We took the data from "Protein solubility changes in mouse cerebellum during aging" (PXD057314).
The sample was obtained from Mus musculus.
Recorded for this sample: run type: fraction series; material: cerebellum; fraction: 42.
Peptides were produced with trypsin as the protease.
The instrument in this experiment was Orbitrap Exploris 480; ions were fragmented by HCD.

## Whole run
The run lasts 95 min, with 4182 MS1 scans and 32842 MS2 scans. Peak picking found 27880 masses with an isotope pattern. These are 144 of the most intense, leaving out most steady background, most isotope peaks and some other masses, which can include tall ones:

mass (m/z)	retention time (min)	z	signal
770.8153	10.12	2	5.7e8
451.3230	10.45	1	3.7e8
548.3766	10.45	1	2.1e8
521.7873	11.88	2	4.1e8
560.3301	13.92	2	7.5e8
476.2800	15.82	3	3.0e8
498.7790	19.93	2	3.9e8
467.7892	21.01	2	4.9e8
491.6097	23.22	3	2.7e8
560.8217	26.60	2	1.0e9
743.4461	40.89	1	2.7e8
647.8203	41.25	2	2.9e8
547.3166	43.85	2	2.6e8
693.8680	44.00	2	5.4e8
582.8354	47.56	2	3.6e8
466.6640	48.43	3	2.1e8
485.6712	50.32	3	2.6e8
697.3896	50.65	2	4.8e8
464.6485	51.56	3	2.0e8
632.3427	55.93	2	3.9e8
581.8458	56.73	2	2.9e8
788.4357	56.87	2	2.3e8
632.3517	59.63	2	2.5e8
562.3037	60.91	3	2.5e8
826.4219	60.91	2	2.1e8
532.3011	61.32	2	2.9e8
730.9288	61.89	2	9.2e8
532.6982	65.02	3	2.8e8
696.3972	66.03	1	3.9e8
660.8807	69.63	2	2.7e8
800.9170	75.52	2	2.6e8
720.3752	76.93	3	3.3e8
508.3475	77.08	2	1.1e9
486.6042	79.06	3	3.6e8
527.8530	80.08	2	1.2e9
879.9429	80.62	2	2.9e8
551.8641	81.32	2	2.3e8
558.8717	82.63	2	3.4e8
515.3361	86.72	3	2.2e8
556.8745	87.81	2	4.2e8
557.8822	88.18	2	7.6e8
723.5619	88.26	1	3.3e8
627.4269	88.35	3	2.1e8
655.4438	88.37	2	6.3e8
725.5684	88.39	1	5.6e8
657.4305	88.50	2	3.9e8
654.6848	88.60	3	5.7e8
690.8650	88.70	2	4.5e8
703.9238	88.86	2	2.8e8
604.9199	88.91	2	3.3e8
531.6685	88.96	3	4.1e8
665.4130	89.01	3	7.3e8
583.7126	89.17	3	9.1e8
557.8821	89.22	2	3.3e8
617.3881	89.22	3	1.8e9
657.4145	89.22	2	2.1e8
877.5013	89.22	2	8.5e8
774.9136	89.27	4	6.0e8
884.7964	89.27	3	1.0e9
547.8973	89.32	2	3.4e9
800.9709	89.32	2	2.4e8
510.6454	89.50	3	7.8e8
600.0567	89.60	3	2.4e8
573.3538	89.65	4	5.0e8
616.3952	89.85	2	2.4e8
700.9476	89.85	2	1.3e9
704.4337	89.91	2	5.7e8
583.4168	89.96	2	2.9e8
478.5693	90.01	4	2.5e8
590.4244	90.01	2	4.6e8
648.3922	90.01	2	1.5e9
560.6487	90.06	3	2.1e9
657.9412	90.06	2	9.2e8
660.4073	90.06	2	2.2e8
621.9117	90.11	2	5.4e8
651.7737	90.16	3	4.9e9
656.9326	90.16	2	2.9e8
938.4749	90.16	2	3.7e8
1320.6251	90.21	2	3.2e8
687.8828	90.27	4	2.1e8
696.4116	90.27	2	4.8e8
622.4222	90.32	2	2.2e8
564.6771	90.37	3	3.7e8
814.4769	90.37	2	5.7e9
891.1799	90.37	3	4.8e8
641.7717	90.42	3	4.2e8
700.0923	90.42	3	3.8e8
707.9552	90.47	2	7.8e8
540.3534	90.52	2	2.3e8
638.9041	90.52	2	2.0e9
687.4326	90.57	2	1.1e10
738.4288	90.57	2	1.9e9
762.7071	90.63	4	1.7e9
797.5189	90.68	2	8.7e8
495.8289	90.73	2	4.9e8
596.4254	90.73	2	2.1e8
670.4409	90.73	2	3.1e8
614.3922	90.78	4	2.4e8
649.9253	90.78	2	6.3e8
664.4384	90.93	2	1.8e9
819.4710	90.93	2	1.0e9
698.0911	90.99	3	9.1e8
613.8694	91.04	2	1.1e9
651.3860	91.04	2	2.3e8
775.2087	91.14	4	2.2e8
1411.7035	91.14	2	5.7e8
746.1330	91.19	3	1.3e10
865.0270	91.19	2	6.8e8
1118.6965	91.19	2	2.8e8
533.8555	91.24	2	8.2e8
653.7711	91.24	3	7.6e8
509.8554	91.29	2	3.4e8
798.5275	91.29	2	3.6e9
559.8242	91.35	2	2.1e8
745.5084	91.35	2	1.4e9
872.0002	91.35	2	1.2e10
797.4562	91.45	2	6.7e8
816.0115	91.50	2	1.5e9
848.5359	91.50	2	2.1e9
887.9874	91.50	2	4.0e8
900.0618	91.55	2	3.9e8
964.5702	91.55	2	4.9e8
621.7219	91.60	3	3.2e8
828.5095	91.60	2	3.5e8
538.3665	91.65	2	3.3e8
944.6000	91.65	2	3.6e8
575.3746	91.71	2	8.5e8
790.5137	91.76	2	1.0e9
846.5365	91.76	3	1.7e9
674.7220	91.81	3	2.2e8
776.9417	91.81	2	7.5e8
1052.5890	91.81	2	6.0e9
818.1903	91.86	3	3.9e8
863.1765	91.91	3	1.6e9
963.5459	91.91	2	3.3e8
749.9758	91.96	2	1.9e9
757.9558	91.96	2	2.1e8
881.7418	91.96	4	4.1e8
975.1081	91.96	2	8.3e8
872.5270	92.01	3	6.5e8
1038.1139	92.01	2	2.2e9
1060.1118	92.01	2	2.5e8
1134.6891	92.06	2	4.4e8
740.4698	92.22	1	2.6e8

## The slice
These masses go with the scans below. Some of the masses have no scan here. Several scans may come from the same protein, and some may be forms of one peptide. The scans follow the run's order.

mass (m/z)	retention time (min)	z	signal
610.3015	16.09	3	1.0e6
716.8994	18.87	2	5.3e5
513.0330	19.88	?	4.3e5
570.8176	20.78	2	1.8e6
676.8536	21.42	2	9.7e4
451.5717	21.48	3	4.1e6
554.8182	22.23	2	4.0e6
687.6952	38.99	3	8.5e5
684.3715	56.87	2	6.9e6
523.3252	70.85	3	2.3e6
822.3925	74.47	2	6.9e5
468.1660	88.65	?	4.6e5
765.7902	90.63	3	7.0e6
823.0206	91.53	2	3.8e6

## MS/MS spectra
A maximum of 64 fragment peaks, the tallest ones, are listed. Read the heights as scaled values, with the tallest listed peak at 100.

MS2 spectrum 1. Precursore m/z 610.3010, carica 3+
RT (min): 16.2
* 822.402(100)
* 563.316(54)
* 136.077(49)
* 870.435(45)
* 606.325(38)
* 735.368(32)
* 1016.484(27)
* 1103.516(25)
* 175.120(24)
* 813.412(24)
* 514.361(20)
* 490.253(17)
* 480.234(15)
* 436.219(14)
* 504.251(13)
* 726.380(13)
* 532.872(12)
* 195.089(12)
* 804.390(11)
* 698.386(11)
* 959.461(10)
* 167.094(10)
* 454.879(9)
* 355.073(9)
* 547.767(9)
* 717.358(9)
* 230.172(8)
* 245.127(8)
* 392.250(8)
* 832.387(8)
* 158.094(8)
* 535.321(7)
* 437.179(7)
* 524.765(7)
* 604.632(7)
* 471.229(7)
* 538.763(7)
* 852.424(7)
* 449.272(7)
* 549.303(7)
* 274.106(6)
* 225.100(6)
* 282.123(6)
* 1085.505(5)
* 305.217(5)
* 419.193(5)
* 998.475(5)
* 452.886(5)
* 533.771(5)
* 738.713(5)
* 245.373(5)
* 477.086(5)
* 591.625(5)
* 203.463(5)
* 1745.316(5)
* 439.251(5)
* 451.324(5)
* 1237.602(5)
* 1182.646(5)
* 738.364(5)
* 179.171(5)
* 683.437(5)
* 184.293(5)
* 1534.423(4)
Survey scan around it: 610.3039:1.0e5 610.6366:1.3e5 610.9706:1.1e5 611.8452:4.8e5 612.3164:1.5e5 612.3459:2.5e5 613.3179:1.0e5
Likeliest peptide: [TMTpro]-SGNYSGHSEGISSSR 0.99
From: Rho GTPase-activating protein 21 (Arhgap21, Q6DFV3)
Assigned peaks: 822.40 [y8], 563.32 [b3], 136.08 [Imm-Y], 870.44 [b6], 606.33 [y6], 735.37 [y7], 1016.48 [y10], 1103.52 [y11], 175.12 [y1], 813.41 [b5], 480.23 [y9²⁺], 436.22 [y4], 504.25 [b7²⁺], 726.38 [b4], 195.09 [internal-GH], 804.39 [y8-H2O], 698.39 [a4], 959.46 [y9], 167.09 [internal-GH-CO], 547.77 [b8²⁺], 717.36 [y7-H2O], 245.13 [y2-NH3], 392.25 [b1], 158.09 [y1-NH3], 535.32 [a3], 604.63 [prec-NH3³⁺], 471.23 [y9-H2O²⁺], 538.76 [b8-H2O²⁺], 852.42 [b6-H2O], 449.27 [b2], 549.30 [y5], 274.11 [internal-SEG], 225.10 [internal-HS], 282.12 [internal-SGH], 1085.51 [y11-H2O], 305.22 [cleaved tag], 419.19 [y4-NH3], 998.48 [y10-H2O]

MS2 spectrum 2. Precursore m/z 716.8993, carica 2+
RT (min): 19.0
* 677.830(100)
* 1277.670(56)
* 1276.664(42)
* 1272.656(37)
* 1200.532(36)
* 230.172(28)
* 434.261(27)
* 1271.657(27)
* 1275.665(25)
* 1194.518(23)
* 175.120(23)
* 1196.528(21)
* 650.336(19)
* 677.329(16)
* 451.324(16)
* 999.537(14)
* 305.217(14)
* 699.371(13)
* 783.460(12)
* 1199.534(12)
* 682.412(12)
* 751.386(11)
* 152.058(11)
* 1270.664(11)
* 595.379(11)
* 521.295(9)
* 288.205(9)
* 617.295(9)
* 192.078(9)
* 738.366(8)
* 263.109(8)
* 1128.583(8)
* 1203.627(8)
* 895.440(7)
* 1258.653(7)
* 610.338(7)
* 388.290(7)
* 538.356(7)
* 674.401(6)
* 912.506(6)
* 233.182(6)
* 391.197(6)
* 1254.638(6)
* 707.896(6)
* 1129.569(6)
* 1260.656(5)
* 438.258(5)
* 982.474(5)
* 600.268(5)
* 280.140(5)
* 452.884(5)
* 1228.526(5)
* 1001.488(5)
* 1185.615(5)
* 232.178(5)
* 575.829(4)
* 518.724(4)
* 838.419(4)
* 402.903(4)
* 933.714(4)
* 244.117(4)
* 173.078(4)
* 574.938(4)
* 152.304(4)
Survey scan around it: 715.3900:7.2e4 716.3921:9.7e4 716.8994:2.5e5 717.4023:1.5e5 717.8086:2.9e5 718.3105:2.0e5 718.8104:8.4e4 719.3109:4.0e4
Likeliest peptide: [TMTpro]-ESETSGSK[TMTpro] 0.99
From: Rho GTPase-activating protein 21 (Arhgap21, Q6DFV3)
Assigned peaks: 434.26 [b1], 650.34 [b3], 451.32 [y1], 999.54 [y7], 305.22 [cleaved tag], 783.46 [y5], 682.41 [y4], 751.39 [b4], 595.38 [y3], 521.30 [b2], 895.44 [b6], 538.36 [y2], 912.51 [y6], 707.90 [prec-H2O²⁺], 982.47 [b7], 838.42 [b5]

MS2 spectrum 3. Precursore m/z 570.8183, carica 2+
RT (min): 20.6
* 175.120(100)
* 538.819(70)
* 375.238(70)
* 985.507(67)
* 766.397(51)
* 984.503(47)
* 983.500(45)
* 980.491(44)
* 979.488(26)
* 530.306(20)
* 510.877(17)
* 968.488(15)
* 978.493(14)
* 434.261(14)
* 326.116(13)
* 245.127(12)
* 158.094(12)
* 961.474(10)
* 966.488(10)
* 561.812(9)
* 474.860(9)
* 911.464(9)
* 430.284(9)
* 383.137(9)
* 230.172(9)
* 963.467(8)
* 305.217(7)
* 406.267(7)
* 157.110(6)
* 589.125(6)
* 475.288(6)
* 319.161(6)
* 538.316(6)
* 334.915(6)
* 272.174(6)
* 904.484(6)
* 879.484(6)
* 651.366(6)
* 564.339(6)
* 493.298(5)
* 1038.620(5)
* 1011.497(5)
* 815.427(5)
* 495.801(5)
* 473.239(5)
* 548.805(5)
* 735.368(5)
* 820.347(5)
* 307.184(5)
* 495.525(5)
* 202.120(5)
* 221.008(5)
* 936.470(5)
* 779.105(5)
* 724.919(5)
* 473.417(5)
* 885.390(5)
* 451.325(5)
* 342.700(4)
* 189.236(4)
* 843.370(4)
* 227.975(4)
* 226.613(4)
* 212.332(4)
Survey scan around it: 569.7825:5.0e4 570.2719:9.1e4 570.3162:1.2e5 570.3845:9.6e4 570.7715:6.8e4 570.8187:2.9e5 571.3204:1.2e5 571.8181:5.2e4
Likeliest peptide: [TMTpro]-TSASDLSR 0.99
From: Rho GTPase-activating protein 21 (Arhgap21, Q6DFV3)
Assigned peaks: 175.12 [y1], 375.24 [y3], 766.40 [b5], 245.13 [y2-NH3], 158.09 [y1-NH3], 561.81 [prec-H2O²⁺], 305.22 [cleaved tag], 406.27 [b1], 157.11 [y1-H2O], 475.29 [b2-H2O], 879.48 [b6], 651.37 [b4], 564.34 [b3], 493.30 [b2], 473.24 [y4-NH3], 735.37 [y7]

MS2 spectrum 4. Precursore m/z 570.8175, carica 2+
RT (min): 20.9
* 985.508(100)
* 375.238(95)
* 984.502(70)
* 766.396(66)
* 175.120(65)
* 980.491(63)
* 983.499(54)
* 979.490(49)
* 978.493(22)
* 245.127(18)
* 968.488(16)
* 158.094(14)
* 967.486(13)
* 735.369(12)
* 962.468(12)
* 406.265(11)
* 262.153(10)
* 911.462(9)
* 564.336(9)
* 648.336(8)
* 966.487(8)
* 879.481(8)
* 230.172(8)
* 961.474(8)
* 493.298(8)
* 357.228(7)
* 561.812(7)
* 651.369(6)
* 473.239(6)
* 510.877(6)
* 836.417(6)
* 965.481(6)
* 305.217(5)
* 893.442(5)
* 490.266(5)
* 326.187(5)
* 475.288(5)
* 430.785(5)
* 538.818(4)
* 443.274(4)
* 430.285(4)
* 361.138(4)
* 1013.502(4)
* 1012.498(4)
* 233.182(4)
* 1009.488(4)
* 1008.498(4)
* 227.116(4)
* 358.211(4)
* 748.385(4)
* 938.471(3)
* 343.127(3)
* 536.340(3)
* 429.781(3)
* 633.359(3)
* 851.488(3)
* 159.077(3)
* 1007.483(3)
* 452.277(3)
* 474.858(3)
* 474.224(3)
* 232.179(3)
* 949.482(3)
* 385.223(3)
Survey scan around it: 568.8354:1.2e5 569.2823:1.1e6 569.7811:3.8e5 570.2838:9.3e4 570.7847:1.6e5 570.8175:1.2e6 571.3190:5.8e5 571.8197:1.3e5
The same precursor as scan 3 and at about the same time. Shared peaks include that scan's b2, b3, b4, b5, b6, y1, y3 and y7.
Likeliest peptide: [TMTpro]-TSASDLSR 0.99
From: Rho GTPase-activating protein 21 (Arhgap21, Q6DFV3)
Assigned peaks: 375.24 [y3], 766.40 [b5], 175.12 [y1], 245.13 [y2-NH3], 158.09 [y1-NH3], 735.37 [y7], 406.27 [b1], 262.15 [y2], 564.34 [b3], 648.34 [y6], 879.48 [b6], 493.30 [b2], 357.23 [y3-H2O], 561.81 [prec-H2O²⁺], 651.37 [b4], 473.24 [y4-NH3], 305.22 [cleaved tag], 490.27 [y4], 475.29 [b2-H2O], 361.14 [internal-SASD], 358.21 [y3-NH3], 748.39 [b5-H2O], 536.34 [a3], 633.36 [b4-H2O], 851.49 [a6], 159.08 [internal-SA]

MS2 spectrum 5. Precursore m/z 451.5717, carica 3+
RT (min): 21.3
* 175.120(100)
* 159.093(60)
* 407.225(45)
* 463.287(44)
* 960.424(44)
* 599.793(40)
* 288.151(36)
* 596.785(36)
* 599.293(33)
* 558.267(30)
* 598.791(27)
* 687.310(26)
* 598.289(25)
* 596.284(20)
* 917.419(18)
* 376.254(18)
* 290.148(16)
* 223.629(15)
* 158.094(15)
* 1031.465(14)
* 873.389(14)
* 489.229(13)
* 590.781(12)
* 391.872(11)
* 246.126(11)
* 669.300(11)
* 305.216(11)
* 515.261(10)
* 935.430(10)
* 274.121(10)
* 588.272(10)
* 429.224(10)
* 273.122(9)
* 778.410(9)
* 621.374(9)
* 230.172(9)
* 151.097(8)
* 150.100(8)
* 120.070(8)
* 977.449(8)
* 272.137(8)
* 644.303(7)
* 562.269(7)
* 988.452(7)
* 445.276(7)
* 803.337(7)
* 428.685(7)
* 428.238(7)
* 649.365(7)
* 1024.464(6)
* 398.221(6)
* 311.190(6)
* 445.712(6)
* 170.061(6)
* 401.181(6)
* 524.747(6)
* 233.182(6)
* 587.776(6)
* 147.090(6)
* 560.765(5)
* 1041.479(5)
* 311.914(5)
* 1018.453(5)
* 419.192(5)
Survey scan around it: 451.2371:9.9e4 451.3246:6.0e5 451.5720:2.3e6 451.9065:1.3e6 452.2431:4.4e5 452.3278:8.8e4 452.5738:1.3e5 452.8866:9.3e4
Likeliest peptide: [TMTpro]-ASWEERDR 0.99
From: Small ribosomal subunit protein mS22 (Mrps22, Q9CXW2)
Assigned peaks: 175.12 [y1], 159.09 [Imm-W], 463.29 [b2], 960.42 [y7-NH3], 288.15 [y4²⁺], 558.27 [y4-NH3], 687.31 [y5-NH3], 376.25 [b1], 290.15 [y2], 223.63 [y3²⁺], 158.09 [y1-NH3], 873.39 [y6-NH3], 489.23 [y7²⁺], 246.13 [internal-SW-CO], 305.22 [cleaved tag], 274.12 [internal-SW], 429.22 [y3-NH3], 273.12 [y2-NH3], 778.41 [b4], 621.37 [a3], 977.45 [y7], 272.14 [y2-H2O], 445.28 [b2-H2O], 428.24 [y3-H2O], 649.37 [b3], 445.71 [y6²⁺], 401.18 [internal-ERD]

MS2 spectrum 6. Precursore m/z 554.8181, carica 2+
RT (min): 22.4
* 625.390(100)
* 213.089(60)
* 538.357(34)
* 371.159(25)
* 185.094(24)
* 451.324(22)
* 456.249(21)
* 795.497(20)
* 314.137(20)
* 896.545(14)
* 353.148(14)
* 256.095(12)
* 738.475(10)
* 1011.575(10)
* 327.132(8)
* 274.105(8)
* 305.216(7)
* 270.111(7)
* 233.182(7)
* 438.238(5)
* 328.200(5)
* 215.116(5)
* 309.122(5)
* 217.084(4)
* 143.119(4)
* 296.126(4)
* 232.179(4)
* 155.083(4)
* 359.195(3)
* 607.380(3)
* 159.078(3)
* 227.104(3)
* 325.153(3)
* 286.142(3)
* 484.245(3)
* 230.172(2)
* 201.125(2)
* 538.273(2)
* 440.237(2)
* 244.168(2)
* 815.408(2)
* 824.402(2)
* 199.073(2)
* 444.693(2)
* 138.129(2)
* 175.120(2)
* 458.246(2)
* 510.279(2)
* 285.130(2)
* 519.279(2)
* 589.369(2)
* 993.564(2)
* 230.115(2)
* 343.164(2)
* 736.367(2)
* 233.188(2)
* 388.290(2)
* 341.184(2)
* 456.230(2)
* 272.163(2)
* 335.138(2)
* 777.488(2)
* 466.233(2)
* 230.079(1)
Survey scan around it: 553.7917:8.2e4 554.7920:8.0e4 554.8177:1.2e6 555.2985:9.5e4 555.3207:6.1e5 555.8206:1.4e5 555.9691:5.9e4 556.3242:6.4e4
Likeliest peptide: [Acetyl]-AASADLSK[TMTpro] 0.98
From: Kelch repeat and BTB domain-containing protein 8 (Kbtbd8, Q3UQV5)
Assigned peaks: 538.36 [y2], 185.09 [b2], 451.32 [y1], 305.22 [cleaved tag], 325.15 [b4-H2O], 343.16 [b4]

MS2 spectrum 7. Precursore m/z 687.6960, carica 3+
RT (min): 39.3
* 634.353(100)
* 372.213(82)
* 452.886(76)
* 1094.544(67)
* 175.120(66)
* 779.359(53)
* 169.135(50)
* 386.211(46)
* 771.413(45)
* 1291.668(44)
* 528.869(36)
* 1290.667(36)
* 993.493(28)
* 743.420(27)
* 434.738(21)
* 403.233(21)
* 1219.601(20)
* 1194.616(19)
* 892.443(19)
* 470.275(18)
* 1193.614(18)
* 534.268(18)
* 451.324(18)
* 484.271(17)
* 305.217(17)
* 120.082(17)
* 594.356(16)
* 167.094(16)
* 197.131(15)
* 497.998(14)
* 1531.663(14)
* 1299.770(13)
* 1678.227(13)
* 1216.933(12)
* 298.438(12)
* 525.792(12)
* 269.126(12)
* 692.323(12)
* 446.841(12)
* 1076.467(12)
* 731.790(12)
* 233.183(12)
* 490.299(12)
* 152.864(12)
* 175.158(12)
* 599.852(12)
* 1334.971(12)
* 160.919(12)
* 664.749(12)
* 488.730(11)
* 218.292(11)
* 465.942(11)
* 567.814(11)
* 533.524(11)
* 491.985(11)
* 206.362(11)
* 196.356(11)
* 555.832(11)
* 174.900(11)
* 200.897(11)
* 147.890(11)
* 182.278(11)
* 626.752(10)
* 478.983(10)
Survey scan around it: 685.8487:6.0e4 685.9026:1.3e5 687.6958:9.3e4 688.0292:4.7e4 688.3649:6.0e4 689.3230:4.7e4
Likeliest peptide: [TMTpro]-QGSGHPVTTISSSDVER 0.99
From: Protein mono-ADP-ribosyltransferase PARP12 (Parp12, Q8BZ20)
Assigned peaks: 634.35 [b4], 1094.54 [y10], 175.12 [y1], 779.36 [y7], 169.14 [internal-PV-CO], 386.21 [b5²⁺], 771.41 [b5], 1291.67 [y12 13C], 1290.67 [y12], 993.49 [y9], 743.42 [a5], 434.74 [b6²⁺], 403.23 [y3], 1194.62 [y11 13C], 892.44 [y8], 1193.61 [y11], 484.27 [b7²⁺], 305.22 [cleaved tag], 197.13 [internal-PV], 525.79 [b8-H2O²⁺], 692.32 [y6], 490.30 [b2]

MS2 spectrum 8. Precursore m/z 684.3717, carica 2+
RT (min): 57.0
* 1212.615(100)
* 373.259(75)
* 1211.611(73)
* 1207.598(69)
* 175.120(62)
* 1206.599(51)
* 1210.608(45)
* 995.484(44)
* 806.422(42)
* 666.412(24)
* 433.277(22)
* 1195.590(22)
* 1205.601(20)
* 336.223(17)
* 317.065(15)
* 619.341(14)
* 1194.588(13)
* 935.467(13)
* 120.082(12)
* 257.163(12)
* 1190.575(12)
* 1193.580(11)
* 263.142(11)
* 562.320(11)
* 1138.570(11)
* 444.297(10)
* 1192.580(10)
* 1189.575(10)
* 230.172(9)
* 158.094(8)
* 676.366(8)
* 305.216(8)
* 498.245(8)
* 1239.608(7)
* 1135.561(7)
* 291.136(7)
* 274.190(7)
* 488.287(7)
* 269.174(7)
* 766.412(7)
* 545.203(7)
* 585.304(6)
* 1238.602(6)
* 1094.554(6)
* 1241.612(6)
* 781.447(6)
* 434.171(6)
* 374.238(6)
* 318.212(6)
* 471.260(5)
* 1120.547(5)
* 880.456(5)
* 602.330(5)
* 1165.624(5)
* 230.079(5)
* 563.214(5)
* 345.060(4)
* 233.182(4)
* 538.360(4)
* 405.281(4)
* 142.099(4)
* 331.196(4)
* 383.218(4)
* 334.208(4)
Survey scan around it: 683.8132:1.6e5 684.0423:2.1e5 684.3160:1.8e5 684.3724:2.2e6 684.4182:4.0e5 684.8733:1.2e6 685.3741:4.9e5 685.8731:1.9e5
Likeliest peptide: [TMTpro]-QEGFNDVVR 0.99
From: Glutamyl-tRNA(Gln) amidotransferase subunit A, mitochondrial (Qrsl1, Q9CZN8)
Assigned peaks: 373.26 [y3], 175.12 [y1], 995.48 [b6], 806.42 [y7], 433.28 [b1], 619.34 [b3], 935.47 [y8], 120.08 [Imm-F], 257.16 [y2-NH3], 562.32 [b2], 158.09 [y1-NH3], 305.22 [cleaved tag], 274.19 [y2], 488.29 [y4], 766.41 [b4], 585.30 [y5-NH3], 1094.55 [b7], 434.17 [internal-GFND], 471.26 [y4-NH3], 880.46 [b5], 602.33 [y5], 405.28 [a1]

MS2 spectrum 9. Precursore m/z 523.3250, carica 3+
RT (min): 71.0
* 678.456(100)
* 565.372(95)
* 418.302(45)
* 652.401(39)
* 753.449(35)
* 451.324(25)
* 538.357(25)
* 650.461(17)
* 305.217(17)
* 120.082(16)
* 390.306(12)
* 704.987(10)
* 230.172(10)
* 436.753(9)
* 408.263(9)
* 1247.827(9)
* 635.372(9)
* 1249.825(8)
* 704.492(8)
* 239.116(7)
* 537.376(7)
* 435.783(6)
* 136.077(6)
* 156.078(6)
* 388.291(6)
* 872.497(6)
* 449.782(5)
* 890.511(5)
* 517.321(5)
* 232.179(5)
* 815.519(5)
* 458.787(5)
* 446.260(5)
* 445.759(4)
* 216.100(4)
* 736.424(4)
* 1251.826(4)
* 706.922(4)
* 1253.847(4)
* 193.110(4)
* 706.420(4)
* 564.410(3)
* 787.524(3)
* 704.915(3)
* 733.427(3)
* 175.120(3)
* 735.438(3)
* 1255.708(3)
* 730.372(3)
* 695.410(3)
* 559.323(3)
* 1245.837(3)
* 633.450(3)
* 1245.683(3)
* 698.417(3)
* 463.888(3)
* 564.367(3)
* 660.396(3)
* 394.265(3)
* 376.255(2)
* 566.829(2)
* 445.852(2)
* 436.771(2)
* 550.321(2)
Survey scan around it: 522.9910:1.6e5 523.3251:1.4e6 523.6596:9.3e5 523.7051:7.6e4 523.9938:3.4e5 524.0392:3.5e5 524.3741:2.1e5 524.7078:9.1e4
Likeliest peptide: [TMTpro]-IFLHTNSK[TMTpro] 0.99
From: Sorting nexin-11 (Snx11, Q91WL6)
Assigned peaks: 678.46 [b3], 565.37 [b2], 418.30 [b1], 652.40 [y3], 753.45 [y4], 451.32 [y1], 538.36 [y2], 650.46 [a3], 305.22 [cleaved tag], 120.08 [Imm-F], 390.31 [a1], 436.75 [y5-H2O²⁺], 408.26 [b4²⁺], 635.37 [y3-NH3], 239.12 [internal-HT], 537.38 [a2], 872.50 [y5-H2O], 449.78 [b5-H2O²⁺], 890.51 [y5], 517.32 [prec-H2O³⁺], 815.52 [b4], 458.79 [b5²⁺], 446.26 [y5²⁺ 13C], 445.76 [y5²⁺], 216.10 [internal-TN], 736.42 [y4-NH3], 787.52 [a4], 735.44 [y4-H2O], 559.32 [b7²⁺], 566.83 [y7-H2O²⁺], 550.32 [b7-H2O²⁺]

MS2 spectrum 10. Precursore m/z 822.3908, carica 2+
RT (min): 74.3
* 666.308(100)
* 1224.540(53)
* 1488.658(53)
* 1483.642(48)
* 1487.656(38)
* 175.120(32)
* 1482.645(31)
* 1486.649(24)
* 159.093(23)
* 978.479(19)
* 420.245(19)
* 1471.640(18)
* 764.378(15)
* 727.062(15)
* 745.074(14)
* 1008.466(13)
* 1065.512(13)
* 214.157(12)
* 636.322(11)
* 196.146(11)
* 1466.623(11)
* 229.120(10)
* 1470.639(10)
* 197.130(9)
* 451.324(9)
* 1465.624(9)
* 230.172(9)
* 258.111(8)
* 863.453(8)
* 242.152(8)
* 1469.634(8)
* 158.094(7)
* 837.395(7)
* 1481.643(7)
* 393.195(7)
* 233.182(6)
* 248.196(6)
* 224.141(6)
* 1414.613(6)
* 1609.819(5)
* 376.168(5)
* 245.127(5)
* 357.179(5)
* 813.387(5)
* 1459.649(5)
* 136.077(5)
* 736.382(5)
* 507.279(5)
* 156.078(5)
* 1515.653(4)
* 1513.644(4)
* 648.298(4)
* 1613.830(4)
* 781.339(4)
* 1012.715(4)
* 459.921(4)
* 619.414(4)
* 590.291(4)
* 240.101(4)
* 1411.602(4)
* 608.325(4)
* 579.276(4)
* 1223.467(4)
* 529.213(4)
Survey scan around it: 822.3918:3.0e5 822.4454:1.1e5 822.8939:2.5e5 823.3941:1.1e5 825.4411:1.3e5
Likeliest peptide: [TMTpro]-DSEQVDSWMSR 0.99
From: Spectrin alpha chain, erythrocytic 1 (Spta1, P08032)
Assigned peaks: 666.31 [y5], 1224.54 [y10], 175.12 [y1], 159.09 [Imm-W], 978.48 [b6], 420.25 [b1], 764.38 [b4], 1008.47 [y8], 1065.51 [b7], 636.32 [b3], 258.11 [internal-EQ], 863.45 [b5], 158.09 [y1-NH3], 393.20 [y3], 376.17 [y3-NH3], 245.13 [y2-NH3], 357.18 [internal-EQV], 813.39 [prec-H2O²⁺], 736.38 [a4], 507.28 [b2], 648.30 [y5-H2O], 781.34 [y6], 240.10 [internal-EQ-H2O], 608.33 [a3], 579.28 [y4]

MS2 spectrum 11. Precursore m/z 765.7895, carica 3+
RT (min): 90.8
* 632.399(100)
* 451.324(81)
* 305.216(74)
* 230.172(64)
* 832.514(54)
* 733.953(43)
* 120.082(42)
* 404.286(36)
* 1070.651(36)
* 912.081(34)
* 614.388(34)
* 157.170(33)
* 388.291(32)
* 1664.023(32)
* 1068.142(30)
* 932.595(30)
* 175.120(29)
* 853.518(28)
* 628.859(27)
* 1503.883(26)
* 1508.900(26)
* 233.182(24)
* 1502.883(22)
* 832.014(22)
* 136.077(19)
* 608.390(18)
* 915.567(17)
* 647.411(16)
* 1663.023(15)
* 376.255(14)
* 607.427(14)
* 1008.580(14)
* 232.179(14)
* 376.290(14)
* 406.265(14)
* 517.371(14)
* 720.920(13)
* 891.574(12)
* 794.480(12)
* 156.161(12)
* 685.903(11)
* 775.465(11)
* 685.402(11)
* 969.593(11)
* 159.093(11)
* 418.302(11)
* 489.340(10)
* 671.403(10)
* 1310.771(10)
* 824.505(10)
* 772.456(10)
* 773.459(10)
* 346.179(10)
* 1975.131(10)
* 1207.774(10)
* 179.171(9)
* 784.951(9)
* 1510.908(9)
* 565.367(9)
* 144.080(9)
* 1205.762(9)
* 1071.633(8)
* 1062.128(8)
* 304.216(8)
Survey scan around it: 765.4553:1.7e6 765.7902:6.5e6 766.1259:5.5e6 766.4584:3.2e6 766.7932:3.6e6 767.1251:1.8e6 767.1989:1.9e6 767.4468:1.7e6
Likeliest peptide: [TMTpro]-K[TMTpro]EAMMGLAQIYK[TMTpro] 0.55; [TMTpro]-K[TMTpro]EAMMGLAQLYK[TMTpro] 0.35
From: Sister chromatid cohesion protein PDS5 homolog B (Pds5b, Q4VA53) (or a close relative)
Assigned peaks for the first candidate: 451.32 [y1], 305.22 [cleaved tag], 614.39 [y2], 628.86 [b6²⁺], 136.08 [Imm-Y], 720.92 [b8²⁺], 685.90 [b7²⁺ 13C], 685.40 [b7²⁺], 784.95 [b9²⁺]

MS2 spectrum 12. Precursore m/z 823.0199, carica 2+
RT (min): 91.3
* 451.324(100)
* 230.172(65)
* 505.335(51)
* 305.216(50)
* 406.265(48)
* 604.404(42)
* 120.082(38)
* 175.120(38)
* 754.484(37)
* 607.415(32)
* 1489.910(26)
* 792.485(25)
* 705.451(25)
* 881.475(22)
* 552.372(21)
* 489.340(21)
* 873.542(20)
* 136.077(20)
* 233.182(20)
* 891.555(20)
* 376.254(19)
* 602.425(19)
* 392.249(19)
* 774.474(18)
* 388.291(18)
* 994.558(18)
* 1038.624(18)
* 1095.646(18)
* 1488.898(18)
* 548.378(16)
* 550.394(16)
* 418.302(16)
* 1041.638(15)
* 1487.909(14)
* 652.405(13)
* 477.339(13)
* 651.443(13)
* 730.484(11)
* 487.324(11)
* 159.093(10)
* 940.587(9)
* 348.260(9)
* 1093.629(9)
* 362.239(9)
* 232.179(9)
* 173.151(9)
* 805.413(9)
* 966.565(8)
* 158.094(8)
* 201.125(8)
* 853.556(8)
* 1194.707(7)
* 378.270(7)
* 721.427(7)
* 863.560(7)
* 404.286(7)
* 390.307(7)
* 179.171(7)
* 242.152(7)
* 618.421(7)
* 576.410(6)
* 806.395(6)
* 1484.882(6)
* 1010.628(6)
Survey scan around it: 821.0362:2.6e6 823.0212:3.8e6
Likeliest peptide: [TMTpro]-TVVTSVFGVK[TMTpro] 0.99
From: Isoleucine--tRNA ligase, cytoplasmic (Iars1, Q8BU30)
Assigned peaks: 451.32 [y1], 505.34 [b2], 305.22 [cleaved tag], 406.27 [b1], 604.40 [b3], 120.08 [Imm-F], 754.48 [y4], 607.42 [y3], 792.49 [b5], 705.45 [b4], 873.54 [b6-H2O], 891.56 [b6], 774.47 [b5-H2O], 1038.62 [b7], 1095.65 [b8], 550.39 [y2], 1041.64 [y7], 477.34 [a2], 487.32 [b2-H2O], 940.59 [y6], 201.13 [internal-VT], 853.56 [y5], 1194.71 [b9], 378.27 [a1], 863.56 [a6], 576.41 [a3], 1010.63 [a7]

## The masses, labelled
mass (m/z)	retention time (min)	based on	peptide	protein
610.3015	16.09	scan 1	[TMTpro]-SGNYSGHSEGISSSR	Arhgap21
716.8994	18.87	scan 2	[TMTpro]-ESETSGSK[TMTpro]	Arhgap21
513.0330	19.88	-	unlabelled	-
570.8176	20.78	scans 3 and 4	[TMTpro]-TSASDLSR	Arhgap21
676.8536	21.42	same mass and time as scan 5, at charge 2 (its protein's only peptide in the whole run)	[TMTpro]-ASWEERDR	Mrps22 (rests on one peptide)
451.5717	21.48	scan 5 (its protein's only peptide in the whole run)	[TMTpro]-ASWEERDR	Mrps22 (rests on one peptide)
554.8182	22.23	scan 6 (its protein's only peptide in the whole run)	[Acetyl]-AASADLSK[TMTpro]	Kbtbd8 (rests on one peptide)
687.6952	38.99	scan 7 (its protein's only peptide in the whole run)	[TMTpro]-QGSGHPVTTISSSDVER	Parp12 (rests on one peptide)
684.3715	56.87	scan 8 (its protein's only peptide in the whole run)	[TMTpro]-QEGFNDVVR	Qrsl1 (rests on one peptide)
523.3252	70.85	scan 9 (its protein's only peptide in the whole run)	[TMTpro]-IFLHTNSK[TMTpro]	Snx11 (rests on one peptide)
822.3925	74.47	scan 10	[TMTpro]-DSEQVDSWMSR	Spta1
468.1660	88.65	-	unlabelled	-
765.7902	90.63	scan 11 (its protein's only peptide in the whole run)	[TMTpro]-K[TMTpro]EAMMGLAQIYK[TMTpro] (I or L uncertain)	Pds5b (or a close relative) (rests on one peptide)
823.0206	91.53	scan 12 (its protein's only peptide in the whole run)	[TMTpro]-TVVTSVFGVK[TMTpro]	Iars1 (rests on one peptide)

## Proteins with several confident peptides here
- Scans 1, 2, 3 and 4: 3 peptides of Rho GTPase-activating protein 21 (Arhgap21, Q6DFV3). These scans cover residues 343-357, 1455-1462 and 1847-1854 of its 1945 residues.